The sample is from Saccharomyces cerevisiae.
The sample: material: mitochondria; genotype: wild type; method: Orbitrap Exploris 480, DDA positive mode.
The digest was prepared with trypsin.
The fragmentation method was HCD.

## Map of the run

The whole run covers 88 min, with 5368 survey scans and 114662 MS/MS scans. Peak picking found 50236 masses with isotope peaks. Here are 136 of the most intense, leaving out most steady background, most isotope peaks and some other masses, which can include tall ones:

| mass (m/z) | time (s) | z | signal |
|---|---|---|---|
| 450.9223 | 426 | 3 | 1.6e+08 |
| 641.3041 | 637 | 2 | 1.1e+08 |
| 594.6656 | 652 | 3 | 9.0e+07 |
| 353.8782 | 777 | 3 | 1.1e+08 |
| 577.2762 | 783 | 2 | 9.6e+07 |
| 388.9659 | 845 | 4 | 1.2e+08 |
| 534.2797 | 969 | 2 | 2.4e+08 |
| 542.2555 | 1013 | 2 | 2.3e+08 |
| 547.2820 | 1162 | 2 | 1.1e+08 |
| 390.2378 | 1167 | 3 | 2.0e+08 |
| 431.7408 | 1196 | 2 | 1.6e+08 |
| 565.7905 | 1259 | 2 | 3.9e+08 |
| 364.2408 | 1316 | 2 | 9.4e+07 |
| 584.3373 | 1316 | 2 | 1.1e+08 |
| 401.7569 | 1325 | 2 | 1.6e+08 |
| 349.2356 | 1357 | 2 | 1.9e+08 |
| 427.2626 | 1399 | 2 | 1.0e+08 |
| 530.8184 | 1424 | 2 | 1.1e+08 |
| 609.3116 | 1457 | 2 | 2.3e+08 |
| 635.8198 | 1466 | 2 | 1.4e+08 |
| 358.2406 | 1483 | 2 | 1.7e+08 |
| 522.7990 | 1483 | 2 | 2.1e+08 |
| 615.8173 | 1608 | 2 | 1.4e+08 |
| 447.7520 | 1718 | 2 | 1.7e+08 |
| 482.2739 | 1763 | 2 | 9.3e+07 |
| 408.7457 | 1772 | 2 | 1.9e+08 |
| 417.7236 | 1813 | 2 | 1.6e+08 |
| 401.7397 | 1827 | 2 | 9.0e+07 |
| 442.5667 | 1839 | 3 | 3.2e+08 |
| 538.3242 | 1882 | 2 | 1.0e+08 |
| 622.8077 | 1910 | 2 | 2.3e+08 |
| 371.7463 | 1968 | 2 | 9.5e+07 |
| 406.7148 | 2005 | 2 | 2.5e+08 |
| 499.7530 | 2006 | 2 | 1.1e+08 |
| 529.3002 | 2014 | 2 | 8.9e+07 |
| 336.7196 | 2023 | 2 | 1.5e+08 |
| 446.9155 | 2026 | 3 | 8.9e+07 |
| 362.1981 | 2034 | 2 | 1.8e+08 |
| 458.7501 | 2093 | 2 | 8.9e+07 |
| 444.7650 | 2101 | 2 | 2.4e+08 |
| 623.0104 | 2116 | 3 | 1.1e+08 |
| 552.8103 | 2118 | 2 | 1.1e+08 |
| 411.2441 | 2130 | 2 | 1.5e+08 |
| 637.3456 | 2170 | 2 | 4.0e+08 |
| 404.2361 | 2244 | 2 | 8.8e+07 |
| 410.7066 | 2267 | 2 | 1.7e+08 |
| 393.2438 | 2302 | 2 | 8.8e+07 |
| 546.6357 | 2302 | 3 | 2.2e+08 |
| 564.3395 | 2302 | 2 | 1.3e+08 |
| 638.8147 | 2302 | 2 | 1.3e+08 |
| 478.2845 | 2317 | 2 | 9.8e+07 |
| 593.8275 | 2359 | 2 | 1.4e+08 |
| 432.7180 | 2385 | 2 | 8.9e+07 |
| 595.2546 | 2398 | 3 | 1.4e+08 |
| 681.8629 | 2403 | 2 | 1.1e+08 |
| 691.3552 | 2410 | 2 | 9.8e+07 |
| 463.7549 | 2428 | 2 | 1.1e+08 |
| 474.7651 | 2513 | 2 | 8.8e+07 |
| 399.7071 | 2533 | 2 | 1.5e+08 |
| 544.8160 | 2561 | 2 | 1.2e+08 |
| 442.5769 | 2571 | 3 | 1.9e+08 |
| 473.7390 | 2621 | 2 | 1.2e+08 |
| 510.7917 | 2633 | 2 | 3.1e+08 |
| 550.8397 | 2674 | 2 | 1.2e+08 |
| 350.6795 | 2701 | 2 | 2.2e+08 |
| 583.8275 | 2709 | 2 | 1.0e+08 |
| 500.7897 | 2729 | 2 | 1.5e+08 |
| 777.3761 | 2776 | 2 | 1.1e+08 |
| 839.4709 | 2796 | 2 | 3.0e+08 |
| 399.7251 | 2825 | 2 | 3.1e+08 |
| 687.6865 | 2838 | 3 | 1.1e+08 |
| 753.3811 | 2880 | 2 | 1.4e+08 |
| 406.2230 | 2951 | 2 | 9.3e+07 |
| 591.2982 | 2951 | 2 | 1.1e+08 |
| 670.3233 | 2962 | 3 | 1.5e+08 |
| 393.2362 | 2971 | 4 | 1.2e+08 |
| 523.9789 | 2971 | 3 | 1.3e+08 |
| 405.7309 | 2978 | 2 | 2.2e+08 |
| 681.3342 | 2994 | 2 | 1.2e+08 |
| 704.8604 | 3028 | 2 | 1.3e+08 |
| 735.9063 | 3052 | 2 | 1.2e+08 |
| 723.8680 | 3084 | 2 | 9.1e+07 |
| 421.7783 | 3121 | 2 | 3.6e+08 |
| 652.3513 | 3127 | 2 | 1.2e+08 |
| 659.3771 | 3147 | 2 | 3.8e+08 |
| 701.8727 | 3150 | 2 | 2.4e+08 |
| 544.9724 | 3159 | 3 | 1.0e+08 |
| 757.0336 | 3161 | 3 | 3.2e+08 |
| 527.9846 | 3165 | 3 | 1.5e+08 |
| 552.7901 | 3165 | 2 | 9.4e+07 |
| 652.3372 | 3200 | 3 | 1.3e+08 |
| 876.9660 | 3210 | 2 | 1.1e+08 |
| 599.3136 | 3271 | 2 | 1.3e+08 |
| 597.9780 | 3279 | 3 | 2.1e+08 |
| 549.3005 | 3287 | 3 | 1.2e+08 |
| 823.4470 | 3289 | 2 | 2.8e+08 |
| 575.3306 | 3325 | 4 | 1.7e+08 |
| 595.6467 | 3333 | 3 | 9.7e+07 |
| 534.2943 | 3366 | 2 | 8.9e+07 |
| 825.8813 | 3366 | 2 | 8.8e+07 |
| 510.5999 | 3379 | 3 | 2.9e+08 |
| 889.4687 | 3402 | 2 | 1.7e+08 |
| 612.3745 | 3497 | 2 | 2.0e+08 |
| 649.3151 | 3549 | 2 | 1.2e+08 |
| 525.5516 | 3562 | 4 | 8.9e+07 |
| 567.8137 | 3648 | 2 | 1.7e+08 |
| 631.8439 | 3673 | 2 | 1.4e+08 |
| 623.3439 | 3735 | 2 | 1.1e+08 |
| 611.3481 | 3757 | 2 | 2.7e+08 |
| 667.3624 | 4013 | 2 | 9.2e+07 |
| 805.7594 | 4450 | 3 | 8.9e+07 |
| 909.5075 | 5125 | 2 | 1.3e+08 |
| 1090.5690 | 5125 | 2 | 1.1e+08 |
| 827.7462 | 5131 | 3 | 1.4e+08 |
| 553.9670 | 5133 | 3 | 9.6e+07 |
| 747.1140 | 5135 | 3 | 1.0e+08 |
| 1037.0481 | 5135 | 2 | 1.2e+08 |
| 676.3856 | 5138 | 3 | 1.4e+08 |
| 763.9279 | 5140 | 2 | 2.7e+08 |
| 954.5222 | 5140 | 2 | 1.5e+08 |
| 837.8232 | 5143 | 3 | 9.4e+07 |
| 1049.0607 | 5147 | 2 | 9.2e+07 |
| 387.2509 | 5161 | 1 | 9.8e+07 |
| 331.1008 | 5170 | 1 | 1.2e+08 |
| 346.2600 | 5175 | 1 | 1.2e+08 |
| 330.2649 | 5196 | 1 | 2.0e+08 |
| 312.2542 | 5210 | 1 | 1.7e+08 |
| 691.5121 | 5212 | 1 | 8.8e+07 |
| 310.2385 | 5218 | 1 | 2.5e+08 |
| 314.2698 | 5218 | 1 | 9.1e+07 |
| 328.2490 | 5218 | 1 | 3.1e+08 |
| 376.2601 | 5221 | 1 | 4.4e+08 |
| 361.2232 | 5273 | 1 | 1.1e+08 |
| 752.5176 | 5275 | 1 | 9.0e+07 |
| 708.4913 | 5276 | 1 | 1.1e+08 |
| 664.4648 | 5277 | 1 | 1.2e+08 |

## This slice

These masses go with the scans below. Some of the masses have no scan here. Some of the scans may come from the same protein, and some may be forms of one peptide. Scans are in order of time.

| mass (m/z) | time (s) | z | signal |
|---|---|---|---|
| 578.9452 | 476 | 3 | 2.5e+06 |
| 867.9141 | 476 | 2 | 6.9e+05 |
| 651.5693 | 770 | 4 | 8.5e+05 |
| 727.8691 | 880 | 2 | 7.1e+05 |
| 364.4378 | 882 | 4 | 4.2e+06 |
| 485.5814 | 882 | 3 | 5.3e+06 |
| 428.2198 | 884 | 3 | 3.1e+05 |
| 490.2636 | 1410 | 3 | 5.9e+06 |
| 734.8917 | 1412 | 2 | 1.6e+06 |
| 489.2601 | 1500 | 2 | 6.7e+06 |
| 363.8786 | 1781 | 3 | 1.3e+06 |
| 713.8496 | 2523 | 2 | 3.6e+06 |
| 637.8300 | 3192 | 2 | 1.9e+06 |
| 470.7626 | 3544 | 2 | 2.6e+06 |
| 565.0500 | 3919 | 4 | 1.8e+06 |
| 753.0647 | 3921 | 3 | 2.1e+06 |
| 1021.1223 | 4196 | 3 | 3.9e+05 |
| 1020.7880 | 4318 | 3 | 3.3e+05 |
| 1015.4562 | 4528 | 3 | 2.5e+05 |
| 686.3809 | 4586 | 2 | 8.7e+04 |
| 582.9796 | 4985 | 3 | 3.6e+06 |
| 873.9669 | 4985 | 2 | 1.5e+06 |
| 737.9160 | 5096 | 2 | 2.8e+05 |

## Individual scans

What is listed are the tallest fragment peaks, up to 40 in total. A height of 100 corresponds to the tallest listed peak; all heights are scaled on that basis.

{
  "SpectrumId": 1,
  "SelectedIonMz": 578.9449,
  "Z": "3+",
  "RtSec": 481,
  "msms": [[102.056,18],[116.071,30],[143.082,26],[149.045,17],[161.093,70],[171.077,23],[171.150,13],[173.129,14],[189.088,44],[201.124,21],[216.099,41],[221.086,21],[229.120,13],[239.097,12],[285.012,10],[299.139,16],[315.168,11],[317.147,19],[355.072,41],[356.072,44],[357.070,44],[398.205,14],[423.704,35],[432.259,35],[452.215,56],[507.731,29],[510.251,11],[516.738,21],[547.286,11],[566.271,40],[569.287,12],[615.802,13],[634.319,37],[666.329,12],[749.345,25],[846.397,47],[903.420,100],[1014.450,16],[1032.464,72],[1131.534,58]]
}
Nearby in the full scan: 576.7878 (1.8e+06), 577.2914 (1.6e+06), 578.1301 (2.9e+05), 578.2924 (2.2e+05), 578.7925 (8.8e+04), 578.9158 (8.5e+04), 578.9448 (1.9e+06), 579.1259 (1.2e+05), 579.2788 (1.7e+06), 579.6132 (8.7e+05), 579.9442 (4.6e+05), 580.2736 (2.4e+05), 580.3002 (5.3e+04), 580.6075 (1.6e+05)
Possible identities: {"TSTNTVVEGPDSDERK": 0.99}
Source protein: Mitochondrial inner membrane i-AAA protease supercomplex subunit YME1 (YME1, P32795)
Ion assignments: 102.056 imm(E) | 161.093 a2 | 171.077 b2-18 | 173.129 internal-TV-28 | 189.088 b2 | 201.124 internal-TV | 216.099 internal-TN | 229.120 internal-VE | 299.139 internal-TNT-18 | 315.168 internal-NTV | 317.147 internal-TNT | 423.704 y7^2+ | 432.259 y3 | 452.215 y8^2+ | 507.731 y9-18^2+ | 516.738 y9^2+ | 547.286 y4 | 566.271 y10^2+ | 615.802 y11^2+ | 634.319 y5 | 666.329 y12^2+ | 749.345 y6 | 846.397 y7 | 903.420 y8 | 1014.450 y9-18 | 1032.464 y9 | 1131.534 y10

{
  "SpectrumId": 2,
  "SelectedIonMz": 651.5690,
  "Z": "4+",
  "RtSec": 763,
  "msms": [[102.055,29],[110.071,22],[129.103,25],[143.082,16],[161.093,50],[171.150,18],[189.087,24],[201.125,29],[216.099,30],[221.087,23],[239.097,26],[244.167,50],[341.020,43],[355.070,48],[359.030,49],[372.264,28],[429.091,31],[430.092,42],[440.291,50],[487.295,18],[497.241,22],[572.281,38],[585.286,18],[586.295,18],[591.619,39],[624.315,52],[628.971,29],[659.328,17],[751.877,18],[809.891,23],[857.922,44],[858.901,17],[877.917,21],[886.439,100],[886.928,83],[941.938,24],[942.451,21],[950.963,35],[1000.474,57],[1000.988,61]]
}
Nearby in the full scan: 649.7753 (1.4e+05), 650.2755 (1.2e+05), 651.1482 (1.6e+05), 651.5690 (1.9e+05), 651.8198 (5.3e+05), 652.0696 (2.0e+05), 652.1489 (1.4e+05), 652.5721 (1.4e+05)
Compared with scan 1, the neutral mass is about 868.43 Da heavier. The peaks in common include that scan's b2. Shifted by that mass, divided by the ion's charge: that scan's y7^2+ to 857.922 (y15^2+ here), y8^2+ to 886.439 (y16^2+ here), y9^2+ to 950.963 (y17^2+ here), y10^2+ to 1000.474 (y18^2+ here).
Possible identities: {"TSTNTVVEGPDSDERKDIGDDKPK": 0.90}
Source protein: Mitochondrial inner membrane i-AAA protease supercomplex subunit YME1 (YME1, P32795)
Ion assignments: 102.055 imm(E) | 129.103 y1-18 | 161.093 a2 | 189.087 b2 | 201.125 internal-TV | 216.099 internal-TN | 244.167 y2 | 372.264 y3 | 487.295 y4 | 572.281 y15^3+ | 585.286 y5-17 | 659.328 y6 | 751.877 y13^2+ | 857.922 y15^2+ | 858.901 b16^2+ | 877.917 y16-17^2+ | 886.439 y16^2+ | 941.938 y17-18^2+ | 942.451 y17-17^2+ | 950.963 y17^2+ | 1000.474 y18^2+

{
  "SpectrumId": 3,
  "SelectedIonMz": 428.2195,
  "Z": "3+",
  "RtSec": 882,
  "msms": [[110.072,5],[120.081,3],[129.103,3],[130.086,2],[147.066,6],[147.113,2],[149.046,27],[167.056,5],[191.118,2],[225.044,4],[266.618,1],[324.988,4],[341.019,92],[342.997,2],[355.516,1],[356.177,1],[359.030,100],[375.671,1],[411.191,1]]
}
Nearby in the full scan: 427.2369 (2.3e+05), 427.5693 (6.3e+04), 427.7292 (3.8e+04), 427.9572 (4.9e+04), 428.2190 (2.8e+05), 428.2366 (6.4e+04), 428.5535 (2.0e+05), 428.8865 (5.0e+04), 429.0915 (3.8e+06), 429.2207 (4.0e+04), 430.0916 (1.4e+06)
Possible identities: {"AFHEAGHAIMAK": 0.80}
Source protein: Mitochondrial inner membrane i-AAA protease supercomplex subunit YME1 (YME1, P32795), if the peptide is right
Ion assignments: 110.072 imm(H) | 120.081 imm(F) | 129.103 y1-18 | 130.086 y1-17 | 147.113 y1 | 191.118 a2 | 355.516 y10^3+ | 356.177 b3 | 375.671 b7^2+ | 411.191 b8^2+

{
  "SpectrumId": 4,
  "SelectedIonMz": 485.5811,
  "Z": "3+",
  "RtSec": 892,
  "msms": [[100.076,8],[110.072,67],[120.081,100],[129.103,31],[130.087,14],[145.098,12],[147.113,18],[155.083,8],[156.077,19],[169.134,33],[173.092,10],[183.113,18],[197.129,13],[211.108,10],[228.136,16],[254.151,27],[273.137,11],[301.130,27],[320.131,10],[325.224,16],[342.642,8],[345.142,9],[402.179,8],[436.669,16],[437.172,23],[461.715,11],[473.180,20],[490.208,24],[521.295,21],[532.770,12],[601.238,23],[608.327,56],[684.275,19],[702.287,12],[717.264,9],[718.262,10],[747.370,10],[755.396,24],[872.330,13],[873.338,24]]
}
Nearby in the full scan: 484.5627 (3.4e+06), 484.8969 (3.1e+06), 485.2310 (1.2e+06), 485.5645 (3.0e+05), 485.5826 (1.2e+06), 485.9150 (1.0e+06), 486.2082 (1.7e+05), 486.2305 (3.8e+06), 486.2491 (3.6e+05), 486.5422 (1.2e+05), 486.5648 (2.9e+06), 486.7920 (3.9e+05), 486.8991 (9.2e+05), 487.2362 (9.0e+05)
Possible identities: {"ATAFHEAGHAIMAK": 0.90}
Source protein: Mitochondrial inner membrane i-AAA protease supercomplex subunit YME1 (YME1, P32795)
Ion assignments: 110.072 imm(H) | 120.081 imm(F) | 129.103 y1-18 | 130.087 y1-17 | 145.098 a2 | 147.113 y1 | 155.083 b2-18 | 173.092 b2 | 461.715 b9^2+ | 532.770 y10^2+

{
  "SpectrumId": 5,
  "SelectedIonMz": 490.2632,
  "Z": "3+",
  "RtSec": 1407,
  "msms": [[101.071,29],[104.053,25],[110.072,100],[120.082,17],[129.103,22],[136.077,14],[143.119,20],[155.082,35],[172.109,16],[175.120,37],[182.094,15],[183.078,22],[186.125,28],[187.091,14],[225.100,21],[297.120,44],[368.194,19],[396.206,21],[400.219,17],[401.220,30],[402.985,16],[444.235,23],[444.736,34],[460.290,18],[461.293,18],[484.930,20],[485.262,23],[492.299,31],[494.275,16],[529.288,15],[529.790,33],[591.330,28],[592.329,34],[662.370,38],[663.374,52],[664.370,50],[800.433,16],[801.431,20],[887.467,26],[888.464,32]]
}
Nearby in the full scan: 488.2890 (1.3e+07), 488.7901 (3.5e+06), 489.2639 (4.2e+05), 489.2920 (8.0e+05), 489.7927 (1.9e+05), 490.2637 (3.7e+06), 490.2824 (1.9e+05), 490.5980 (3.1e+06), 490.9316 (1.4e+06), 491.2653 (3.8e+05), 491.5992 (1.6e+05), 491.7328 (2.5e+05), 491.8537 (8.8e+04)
Possible identities: {"QANVAVSHAMLATR": 0.90}
Source protein: Mitochondrial inner membrane i-AAA protease supercomplex subunit YME1 (YME1, P32795)
Ion assignments: 101.071 a1 | 104.053 imm(M) | 110.072 imm(H) | 172.109 a2 | 175.120 y1 | 182.094 b2-18 | 183.078 b2-17 | 297.120 b3-17 | 400.219 y7^2+ | 460.290 y4 | 591.330 y5 | 662.370 y6

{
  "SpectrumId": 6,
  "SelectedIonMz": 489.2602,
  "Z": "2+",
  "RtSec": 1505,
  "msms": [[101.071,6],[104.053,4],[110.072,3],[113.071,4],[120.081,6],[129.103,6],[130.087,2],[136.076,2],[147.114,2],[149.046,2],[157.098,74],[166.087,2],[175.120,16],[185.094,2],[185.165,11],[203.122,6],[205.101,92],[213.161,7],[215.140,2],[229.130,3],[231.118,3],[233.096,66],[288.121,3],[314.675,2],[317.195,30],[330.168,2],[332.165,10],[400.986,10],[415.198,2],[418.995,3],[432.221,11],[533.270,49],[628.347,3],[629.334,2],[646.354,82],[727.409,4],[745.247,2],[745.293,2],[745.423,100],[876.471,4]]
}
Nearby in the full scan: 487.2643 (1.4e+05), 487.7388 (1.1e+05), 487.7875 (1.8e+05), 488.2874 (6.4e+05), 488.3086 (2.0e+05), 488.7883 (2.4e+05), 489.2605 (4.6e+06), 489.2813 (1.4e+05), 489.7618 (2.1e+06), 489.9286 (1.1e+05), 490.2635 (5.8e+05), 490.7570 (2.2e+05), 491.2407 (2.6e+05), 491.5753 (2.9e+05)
Possible identities: {"TMVLTDAAR": 0.99}
Source protein: Mitochondrial inner membrane i-AAA protease supercomplex subunit YME1 (YME1, P32795)
Ion assignments: 104.053 imm(M) | 175.120 y1 | 185.165 internal-VL-28 | 203.122 internal-MV-28 | 205.101 a2 | 213.161 internal-VL | 215.140 internal-LT | 229.130 y2-17 | 231.118 internal-MV | 233.096 b2 | 288.121 internal-TDA | 314.675 y6-18^2+ | 317.195 y3 | 330.168 internal-LTD | 332.165 b3 | 415.198 y4-17 | 432.221 y4 | 533.270 y5 | 628.347 y6-18 | 629.334 y6-17 | 646.354 y6 | 727.409 y7-18 | 745.423 y7 | 876.471 y8

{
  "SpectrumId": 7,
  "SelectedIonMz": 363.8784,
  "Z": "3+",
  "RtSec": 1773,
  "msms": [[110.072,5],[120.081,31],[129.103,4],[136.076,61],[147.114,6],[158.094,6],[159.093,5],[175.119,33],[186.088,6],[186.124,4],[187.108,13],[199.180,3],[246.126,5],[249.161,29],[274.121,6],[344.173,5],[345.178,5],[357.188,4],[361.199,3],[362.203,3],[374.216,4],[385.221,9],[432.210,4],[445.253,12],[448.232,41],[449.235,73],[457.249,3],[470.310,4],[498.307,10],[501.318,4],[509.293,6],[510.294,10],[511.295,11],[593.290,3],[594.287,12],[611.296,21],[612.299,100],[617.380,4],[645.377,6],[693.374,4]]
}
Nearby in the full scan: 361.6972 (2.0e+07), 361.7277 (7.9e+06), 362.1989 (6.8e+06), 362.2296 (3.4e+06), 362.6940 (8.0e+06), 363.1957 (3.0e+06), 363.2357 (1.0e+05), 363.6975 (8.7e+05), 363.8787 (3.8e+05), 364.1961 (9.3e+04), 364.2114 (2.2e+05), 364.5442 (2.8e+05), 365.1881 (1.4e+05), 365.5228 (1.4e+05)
Possible identities: {"IRDLFAQAR": 0.99}
Source protein: Mitochondrial inner membrane i-AAA protease supercomplex subunit YME1 (YME1, P32795)
Ion assignments: 120.081 imm(F) | 158.094 y1-17 | 175.119 y1 | 357.188 y3-17 | 374.216 y3 | 385.221 b3 | 445.253 y4 | 470.310 a4 | 498.307 b4 | 617.380 a5 | 645.377 b5

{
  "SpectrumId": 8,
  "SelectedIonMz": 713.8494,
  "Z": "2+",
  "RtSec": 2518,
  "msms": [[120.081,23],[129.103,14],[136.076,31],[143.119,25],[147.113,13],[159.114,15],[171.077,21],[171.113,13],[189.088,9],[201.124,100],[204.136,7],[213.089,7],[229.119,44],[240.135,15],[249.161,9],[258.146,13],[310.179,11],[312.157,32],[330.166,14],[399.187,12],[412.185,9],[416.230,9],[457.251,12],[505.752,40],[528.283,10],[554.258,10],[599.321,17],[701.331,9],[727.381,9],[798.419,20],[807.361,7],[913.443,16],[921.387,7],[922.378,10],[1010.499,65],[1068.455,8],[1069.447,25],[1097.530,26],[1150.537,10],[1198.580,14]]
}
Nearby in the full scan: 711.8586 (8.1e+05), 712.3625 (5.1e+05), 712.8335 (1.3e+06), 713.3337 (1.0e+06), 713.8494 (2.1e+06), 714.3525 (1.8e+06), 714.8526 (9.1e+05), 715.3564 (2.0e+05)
Possible identities: {"DLTSPDAQAAFYK": 0.99}
Source protein: Mitochondrial inner membrane i-AAA protease supercomplex subunit YME1 (YME1, P32795)
Ion assignments: 120.081 imm(F) | 129.103 y1-18 | 136.076 imm(Y) | 147.113 y1 | 171.077 internal-TS-18 | 189.088 internal-TS | 201.124 a2 | 213.089 internal-PD | 229.119 b2 | 310.179 y2 | 312.157 b3-18 | 330.166 b3 | 399.187 b4-18 | 412.185 internal-PDAQ | 457.251 y3 | 505.752 y9^2+ | 528.283 y4 | 554.258 internal-PDAQAA | 599.321 y5 | 727.381 y6 | 798.419 y7 | 913.443 y8 | 1010.499 y9 | 1097.530 y10 | 1198.580 y11

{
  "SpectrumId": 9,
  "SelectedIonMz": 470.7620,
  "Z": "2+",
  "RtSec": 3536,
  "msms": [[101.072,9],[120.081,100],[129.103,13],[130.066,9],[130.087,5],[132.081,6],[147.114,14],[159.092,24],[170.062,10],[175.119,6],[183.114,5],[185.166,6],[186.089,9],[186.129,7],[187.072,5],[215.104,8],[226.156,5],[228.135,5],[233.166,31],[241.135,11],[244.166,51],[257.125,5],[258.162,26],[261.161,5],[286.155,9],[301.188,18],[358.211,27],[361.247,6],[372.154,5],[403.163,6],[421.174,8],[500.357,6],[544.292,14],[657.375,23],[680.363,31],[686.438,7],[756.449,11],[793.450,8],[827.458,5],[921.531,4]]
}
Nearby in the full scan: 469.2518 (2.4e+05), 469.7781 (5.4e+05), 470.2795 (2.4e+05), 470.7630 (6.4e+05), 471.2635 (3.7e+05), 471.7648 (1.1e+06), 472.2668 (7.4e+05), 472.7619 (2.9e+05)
Possible identities: {"FLGFDTIK": 0.99}
Source protein: Tricarboxylate transport protein (CTP1, P38152)
Ion assignments: 120.081 imm(F) | 129.103 y1-18 | 130.087 y1-17 | 147.114 y1 | 233.166 a2 | 261.161 b2 | 361.247 y3 | 421.174 internal-GFDT | 680.363 y6 | 793.450 y7

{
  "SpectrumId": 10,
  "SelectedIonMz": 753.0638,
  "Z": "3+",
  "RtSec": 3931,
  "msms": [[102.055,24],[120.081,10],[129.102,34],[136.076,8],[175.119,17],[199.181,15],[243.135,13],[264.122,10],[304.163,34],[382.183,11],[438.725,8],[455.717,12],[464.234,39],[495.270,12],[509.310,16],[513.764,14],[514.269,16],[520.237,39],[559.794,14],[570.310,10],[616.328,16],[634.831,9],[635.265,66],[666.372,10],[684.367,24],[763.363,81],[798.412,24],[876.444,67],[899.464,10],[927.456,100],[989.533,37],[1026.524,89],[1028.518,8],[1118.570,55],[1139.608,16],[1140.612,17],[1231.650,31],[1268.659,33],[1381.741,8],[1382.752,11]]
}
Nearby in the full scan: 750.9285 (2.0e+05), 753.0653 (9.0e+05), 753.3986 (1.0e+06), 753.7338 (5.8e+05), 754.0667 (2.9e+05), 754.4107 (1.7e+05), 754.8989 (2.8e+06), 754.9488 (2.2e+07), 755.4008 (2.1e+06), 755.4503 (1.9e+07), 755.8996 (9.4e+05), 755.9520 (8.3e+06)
Possible identities: {"IRDIADNEVIELLKDSEER": 0.99}
Source protein: Mitochondrial inner membrane i-AAA protease supercomplex subunit YME1 (YME1, P32795)
Ion assignments: 102.055 imm(E) | 175.119 y1 | 243.135 internal-IE | 304.163 y2 | 382.183 y6^2+ | 438.725 y7^2+ | 455.717 b8-17^2+ | 464.234 b8^2+ | 495.270 y8^2+ | 513.764 b9^2+ | 514.269 b9^2+ M+1 | 520.237 y4 | 559.794 y9^2+ | 570.310 b10^2+ | 616.328 y10^2+ | 634.831 b11^2+ | 635.265 y5 | 684.367 b6 | 763.363 y6 | 798.412 b7 | 876.444 y7 | 899.464 a8 | 927.456 b8 | 989.533 y8 | 1026.524 b9 | 1118.570 y9 | 1139.608 b10 | 1140.612 b10 M+1 | 1231.650 y10 | 1268.659 b11 | 1381.741 b12 | 1382.752 b12 M+1

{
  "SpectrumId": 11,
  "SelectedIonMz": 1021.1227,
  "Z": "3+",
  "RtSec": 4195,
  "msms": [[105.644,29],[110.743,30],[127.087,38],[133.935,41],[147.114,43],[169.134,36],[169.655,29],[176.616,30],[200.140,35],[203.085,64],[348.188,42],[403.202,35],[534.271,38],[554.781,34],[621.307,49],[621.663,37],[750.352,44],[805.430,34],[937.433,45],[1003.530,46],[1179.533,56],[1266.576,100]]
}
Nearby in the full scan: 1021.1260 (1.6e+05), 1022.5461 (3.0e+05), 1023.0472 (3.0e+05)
Possible identities: {"AMVTQYGM[+15.9949]SDDVGPVNLSENWESWSNK at M+1": 0.85}
Source protein: Mitochondrial inner membrane i-AAA protease supercomplex subunit YME1 (YME1, P32795)
Ion assignments: 147.114 y1 | 203.085 b2 | 348.188 y3 | 403.202 b4 | 534.271 y4 | 621.307 y5 | 750.352 y6 | 1179.533 y9

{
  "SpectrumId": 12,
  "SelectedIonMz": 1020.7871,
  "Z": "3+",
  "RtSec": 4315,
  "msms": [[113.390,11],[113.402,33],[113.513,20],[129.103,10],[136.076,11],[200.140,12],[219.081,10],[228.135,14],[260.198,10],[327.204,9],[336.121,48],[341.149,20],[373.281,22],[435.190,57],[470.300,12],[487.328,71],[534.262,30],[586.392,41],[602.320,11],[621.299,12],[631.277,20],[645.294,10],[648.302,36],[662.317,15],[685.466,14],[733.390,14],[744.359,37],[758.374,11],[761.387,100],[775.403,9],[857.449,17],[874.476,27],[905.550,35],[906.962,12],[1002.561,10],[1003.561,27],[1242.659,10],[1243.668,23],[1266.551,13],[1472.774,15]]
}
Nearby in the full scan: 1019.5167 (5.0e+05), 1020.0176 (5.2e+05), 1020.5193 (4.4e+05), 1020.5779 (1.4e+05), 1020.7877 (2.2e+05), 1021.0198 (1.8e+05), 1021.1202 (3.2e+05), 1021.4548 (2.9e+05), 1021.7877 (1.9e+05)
Possible identities: {"AM[+15.9949]VTQYGMSDDVGPVNLSENWESWSNK": 0.50, "AMVTQYGM[+15.9949]SDDVGPVNLSENWESWSNK": 0.10}
These differ only in where the modification sits.
Source protein: Mitochondrial inner membrane i-AAA protease supercomplex subunit YME1 (YME1, P32795), if the peptide is right
Ion assignments, taking the likeliest candidate: 129.103 y1-18 | 136.076 imm(Y) | 219.081 b2 | 534.262 y4 | 621.299 y5 | 1266.551 y10

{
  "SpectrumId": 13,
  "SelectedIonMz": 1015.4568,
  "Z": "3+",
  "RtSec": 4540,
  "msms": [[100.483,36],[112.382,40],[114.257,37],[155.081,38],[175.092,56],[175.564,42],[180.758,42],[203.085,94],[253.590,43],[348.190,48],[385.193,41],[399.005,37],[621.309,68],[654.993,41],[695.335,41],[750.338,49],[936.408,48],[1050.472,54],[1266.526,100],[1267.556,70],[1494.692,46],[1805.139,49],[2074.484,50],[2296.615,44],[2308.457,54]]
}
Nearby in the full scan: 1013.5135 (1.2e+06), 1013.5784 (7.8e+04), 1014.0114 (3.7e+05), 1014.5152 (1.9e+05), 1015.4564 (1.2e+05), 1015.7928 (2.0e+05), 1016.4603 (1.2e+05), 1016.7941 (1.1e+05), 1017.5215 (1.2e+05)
Possible identities: {"AMVTQYGMSDDVGPVNLSENWESWSNK": 0.90}
Source protein: Mitochondrial inner membrane i-AAA protease supercomplex subunit YME1 (YME1, P32795)
Ion assignments: 155.081 internal-GP | 175.092 a2 | 203.085 b2 | 348.190 y3 | 385.193 b4-18 | 621.309 y5 | 750.338 y6 | 936.408 y7 | 1050.472 y8 | 1266.526 y10

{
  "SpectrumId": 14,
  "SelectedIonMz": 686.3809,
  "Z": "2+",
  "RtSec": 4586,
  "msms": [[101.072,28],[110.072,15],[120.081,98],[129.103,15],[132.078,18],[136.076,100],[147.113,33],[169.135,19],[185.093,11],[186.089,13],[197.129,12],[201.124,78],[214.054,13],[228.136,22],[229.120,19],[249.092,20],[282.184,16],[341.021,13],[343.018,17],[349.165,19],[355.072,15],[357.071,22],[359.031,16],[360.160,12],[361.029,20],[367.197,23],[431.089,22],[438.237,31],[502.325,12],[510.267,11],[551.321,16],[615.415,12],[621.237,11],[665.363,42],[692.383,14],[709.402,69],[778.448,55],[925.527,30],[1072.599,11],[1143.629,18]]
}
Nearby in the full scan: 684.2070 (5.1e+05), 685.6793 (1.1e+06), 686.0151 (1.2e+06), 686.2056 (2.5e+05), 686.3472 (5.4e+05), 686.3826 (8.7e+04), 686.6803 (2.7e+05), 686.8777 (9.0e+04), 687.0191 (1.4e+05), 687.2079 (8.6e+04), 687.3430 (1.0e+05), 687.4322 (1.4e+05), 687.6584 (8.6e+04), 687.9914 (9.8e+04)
Possible identities: {"DIADNEVIELLK": 0.90}
Source protein: Mitochondrial inner membrane i-AAA protease supercomplex subunit YME1 (YME1, P32795)
Ion assignments: 129.103 y1-18 | 147.113 y1 | 201.124 a2 | 229.120 b2 | 502.325 y4 | 615.415 y5 | 1072.599 y9 | 1143.629 y10

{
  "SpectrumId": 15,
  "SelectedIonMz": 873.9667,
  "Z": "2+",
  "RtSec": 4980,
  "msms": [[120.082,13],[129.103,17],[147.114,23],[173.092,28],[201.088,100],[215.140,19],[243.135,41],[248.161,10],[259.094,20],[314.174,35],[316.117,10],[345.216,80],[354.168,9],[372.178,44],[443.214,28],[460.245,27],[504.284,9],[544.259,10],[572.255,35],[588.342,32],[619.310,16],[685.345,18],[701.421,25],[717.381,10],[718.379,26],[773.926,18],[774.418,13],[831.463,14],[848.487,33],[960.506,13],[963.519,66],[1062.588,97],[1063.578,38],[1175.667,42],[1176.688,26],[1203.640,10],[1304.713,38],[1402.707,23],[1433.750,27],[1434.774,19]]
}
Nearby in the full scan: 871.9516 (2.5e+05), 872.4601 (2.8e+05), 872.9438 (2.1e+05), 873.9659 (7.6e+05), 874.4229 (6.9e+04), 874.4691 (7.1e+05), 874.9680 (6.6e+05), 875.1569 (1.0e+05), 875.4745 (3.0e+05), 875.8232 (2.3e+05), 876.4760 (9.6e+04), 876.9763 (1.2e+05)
Possible identities: {"AELEEIVDFLKDPTK": 0.99}
Source protein: Mitochondrial inner membrane i-AAA protease supercomplex subunit YME1 (YME1, P32795)
Ion assignments: 120.082 imm(F) | 129.103 y1-18 | 147.114 y1 | 173.092 a2 | 201.088 b2 | 215.140 internal-EL-28 | 243.135 internal-EL | 248.161 y2 | 259.094 internal-EE | 314.174 b3 | 345.216 y3 | 354.168 internal-ELE-18 | 372.178 internal-ELE | 443.214 b4 | 460.245 y4 | 504.284 internal-DFLK | 572.255 b5 | 588.342 y5 | 685.345 b6 | 701.421 y6 | 717.381 y12^2+ | 773.926 y13^2+ | 831.463 y7-17 | 848.487 y7 | 963.519 y8 | 1062.588 y9 | 1175.667 y10 | 1304.713 y11 | 1402.707 b12 | 1433.750 y12

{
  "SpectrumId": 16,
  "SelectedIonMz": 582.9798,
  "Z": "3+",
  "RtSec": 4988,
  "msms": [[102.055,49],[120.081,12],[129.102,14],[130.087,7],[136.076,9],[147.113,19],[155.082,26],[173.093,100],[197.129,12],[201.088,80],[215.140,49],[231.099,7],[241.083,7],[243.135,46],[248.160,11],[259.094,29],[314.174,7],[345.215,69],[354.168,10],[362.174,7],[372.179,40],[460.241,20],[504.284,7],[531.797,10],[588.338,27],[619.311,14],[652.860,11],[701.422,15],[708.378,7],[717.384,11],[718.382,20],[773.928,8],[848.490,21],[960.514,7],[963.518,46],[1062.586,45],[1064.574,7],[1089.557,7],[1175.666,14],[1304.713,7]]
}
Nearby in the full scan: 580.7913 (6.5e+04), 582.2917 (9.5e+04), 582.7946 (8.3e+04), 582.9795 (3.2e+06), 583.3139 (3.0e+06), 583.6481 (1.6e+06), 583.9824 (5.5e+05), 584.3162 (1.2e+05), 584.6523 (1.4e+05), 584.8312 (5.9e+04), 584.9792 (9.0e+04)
Same neutral mass as scan 15, at another charge and at about the same time. Shared peaks include scan 15's y6, y7, y8, y9, y10, y11, y12^2+ and y13^2+.
Possible identities: {"AELEEIVDFLKDPTK": 0.99}
Source protein: Mitochondrial inner membrane i-AAA protease supercomplex subunit YME1 (YME1, P32795)
Ion assignments: 102.055 imm(E) | 120.081 imm(F) | 129.102 y1-18 | 130.087 y1-17 | 147.113 y1 | 173.093 a2 | 201.088 b2 | 215.140 internal-EL-28 | 231.099 internal-EE-28 | 241.083 internal-EE-18 | 243.135 internal-EL | 248.160 y2 | 259.094 internal-EE | 314.174 b3 | 345.215 y3 | 354.168 internal-ELE-18 | 362.174 internal-VDF | 372.179 internal-ELE | 460.241 y4 | 504.284 internal-DFLK | 531.797 y9^2+ | 588.338 y5 | 652.860 y11^2+ | 701.422 y6 | 708.378 y12-18^2+ | 717.384 y12^2+ | 773.928 y13^2+ | 848.490 y7 | 963.518 y8 | 1062.586 y9 | 1175.666 y10 | 1304.713 y11

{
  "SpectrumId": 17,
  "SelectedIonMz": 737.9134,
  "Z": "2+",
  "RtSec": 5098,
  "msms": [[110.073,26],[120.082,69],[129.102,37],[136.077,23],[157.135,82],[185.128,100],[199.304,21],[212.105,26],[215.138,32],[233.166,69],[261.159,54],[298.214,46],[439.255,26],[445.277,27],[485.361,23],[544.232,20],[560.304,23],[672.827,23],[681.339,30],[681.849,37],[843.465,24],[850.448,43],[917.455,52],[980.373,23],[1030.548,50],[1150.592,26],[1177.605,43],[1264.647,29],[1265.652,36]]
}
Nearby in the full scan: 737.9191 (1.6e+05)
Possible identities: {"AIIFIDELDAIGGK": 0.99}
Source protein: Mitochondrial inner membrane i-AAA protease supercomplex subunit YME1 (YME1, P32795)
Ion assignments: 120.082 imm(F) | 129.102 y1-18 | 157.135 a2 | 185.128 b2 | 261.159 y3 | 298.214 b3 | 445.277 b4 | 560.304 y6 | 917.455 y9 | 1030.548 b9 | 1177.605 y11

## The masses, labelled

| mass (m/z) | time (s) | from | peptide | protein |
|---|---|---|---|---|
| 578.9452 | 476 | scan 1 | TSTNTVVEGPDSDERK | YME1 |
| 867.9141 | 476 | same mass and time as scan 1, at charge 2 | TSTNTVVEGPDSDERK | YME1 |
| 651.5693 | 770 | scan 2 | TSTNTVVEGPDSDERKDIGDDKPK | YME1 |
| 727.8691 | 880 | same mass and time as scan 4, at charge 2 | ATAFHEAGHAIMAK | YME1 |
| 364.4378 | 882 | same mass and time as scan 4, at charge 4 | ATAFHEAGHAIMAK | YME1 |
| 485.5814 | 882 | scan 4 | ATAFHEAGHAIMAK | YME1 |
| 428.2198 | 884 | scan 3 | AFHEAGHAIMAK (uncertain) | YME1, if the peptide is right |
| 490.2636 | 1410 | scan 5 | QANVAVSHAMLATR | YME1 |
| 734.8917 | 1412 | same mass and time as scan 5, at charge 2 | QANVAVSHAMLATR | YME1 |
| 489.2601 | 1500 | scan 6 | TMVLTDAAR | YME1 |
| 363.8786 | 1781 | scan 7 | IRDLFAQAR | YME1 |
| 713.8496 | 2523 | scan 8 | DLTSPDAQAAFYK | YME1 |
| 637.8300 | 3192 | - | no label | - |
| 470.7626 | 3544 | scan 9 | FLGFDTIK | CTP1 |
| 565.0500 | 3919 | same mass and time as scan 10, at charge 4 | IRDIADNEVIELLKDSEER | YME1 |
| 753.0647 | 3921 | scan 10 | IRDIADNEVIELLKDSEER | YME1 |
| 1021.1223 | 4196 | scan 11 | AMVTQYGM[+15.9949]SDDVGPVNLSENWESWSNK at M+1 | YME1 |
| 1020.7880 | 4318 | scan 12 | AM[+15.9949]VTQYGMSDDVGPVNLSENWESWSNK (only a guess) | YME1, if the peptide is right |
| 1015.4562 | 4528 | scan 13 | AMVTQYGMSDDVGPVNLSENWESWSNK | YME1 |
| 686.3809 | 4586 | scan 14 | DIADNEVIELLK | YME1 |
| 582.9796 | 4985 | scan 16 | AELEEIVDFLKDPTK | YME1 |
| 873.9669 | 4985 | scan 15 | AELEEIVDFLKDPTK | YME1 |
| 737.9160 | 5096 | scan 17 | AIIFIDELDAIGGK | YME1 |

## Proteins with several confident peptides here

- Scans 1, 2, 4, 5, 6, 7, 8, 10, 11, 13, 14, 15, 16 and 17: 12 peptides of Mitochondrial inner membrane i-AAA protease supercomplex subunit YME1 (YME1, P32795). These scans cover residues 94-107, 114-126, 291-305, 362-370, 375-388, 526-534, 536-549, 628-673 and 717-740 of its 747 residues. Scans 3 and 12 may belong here too.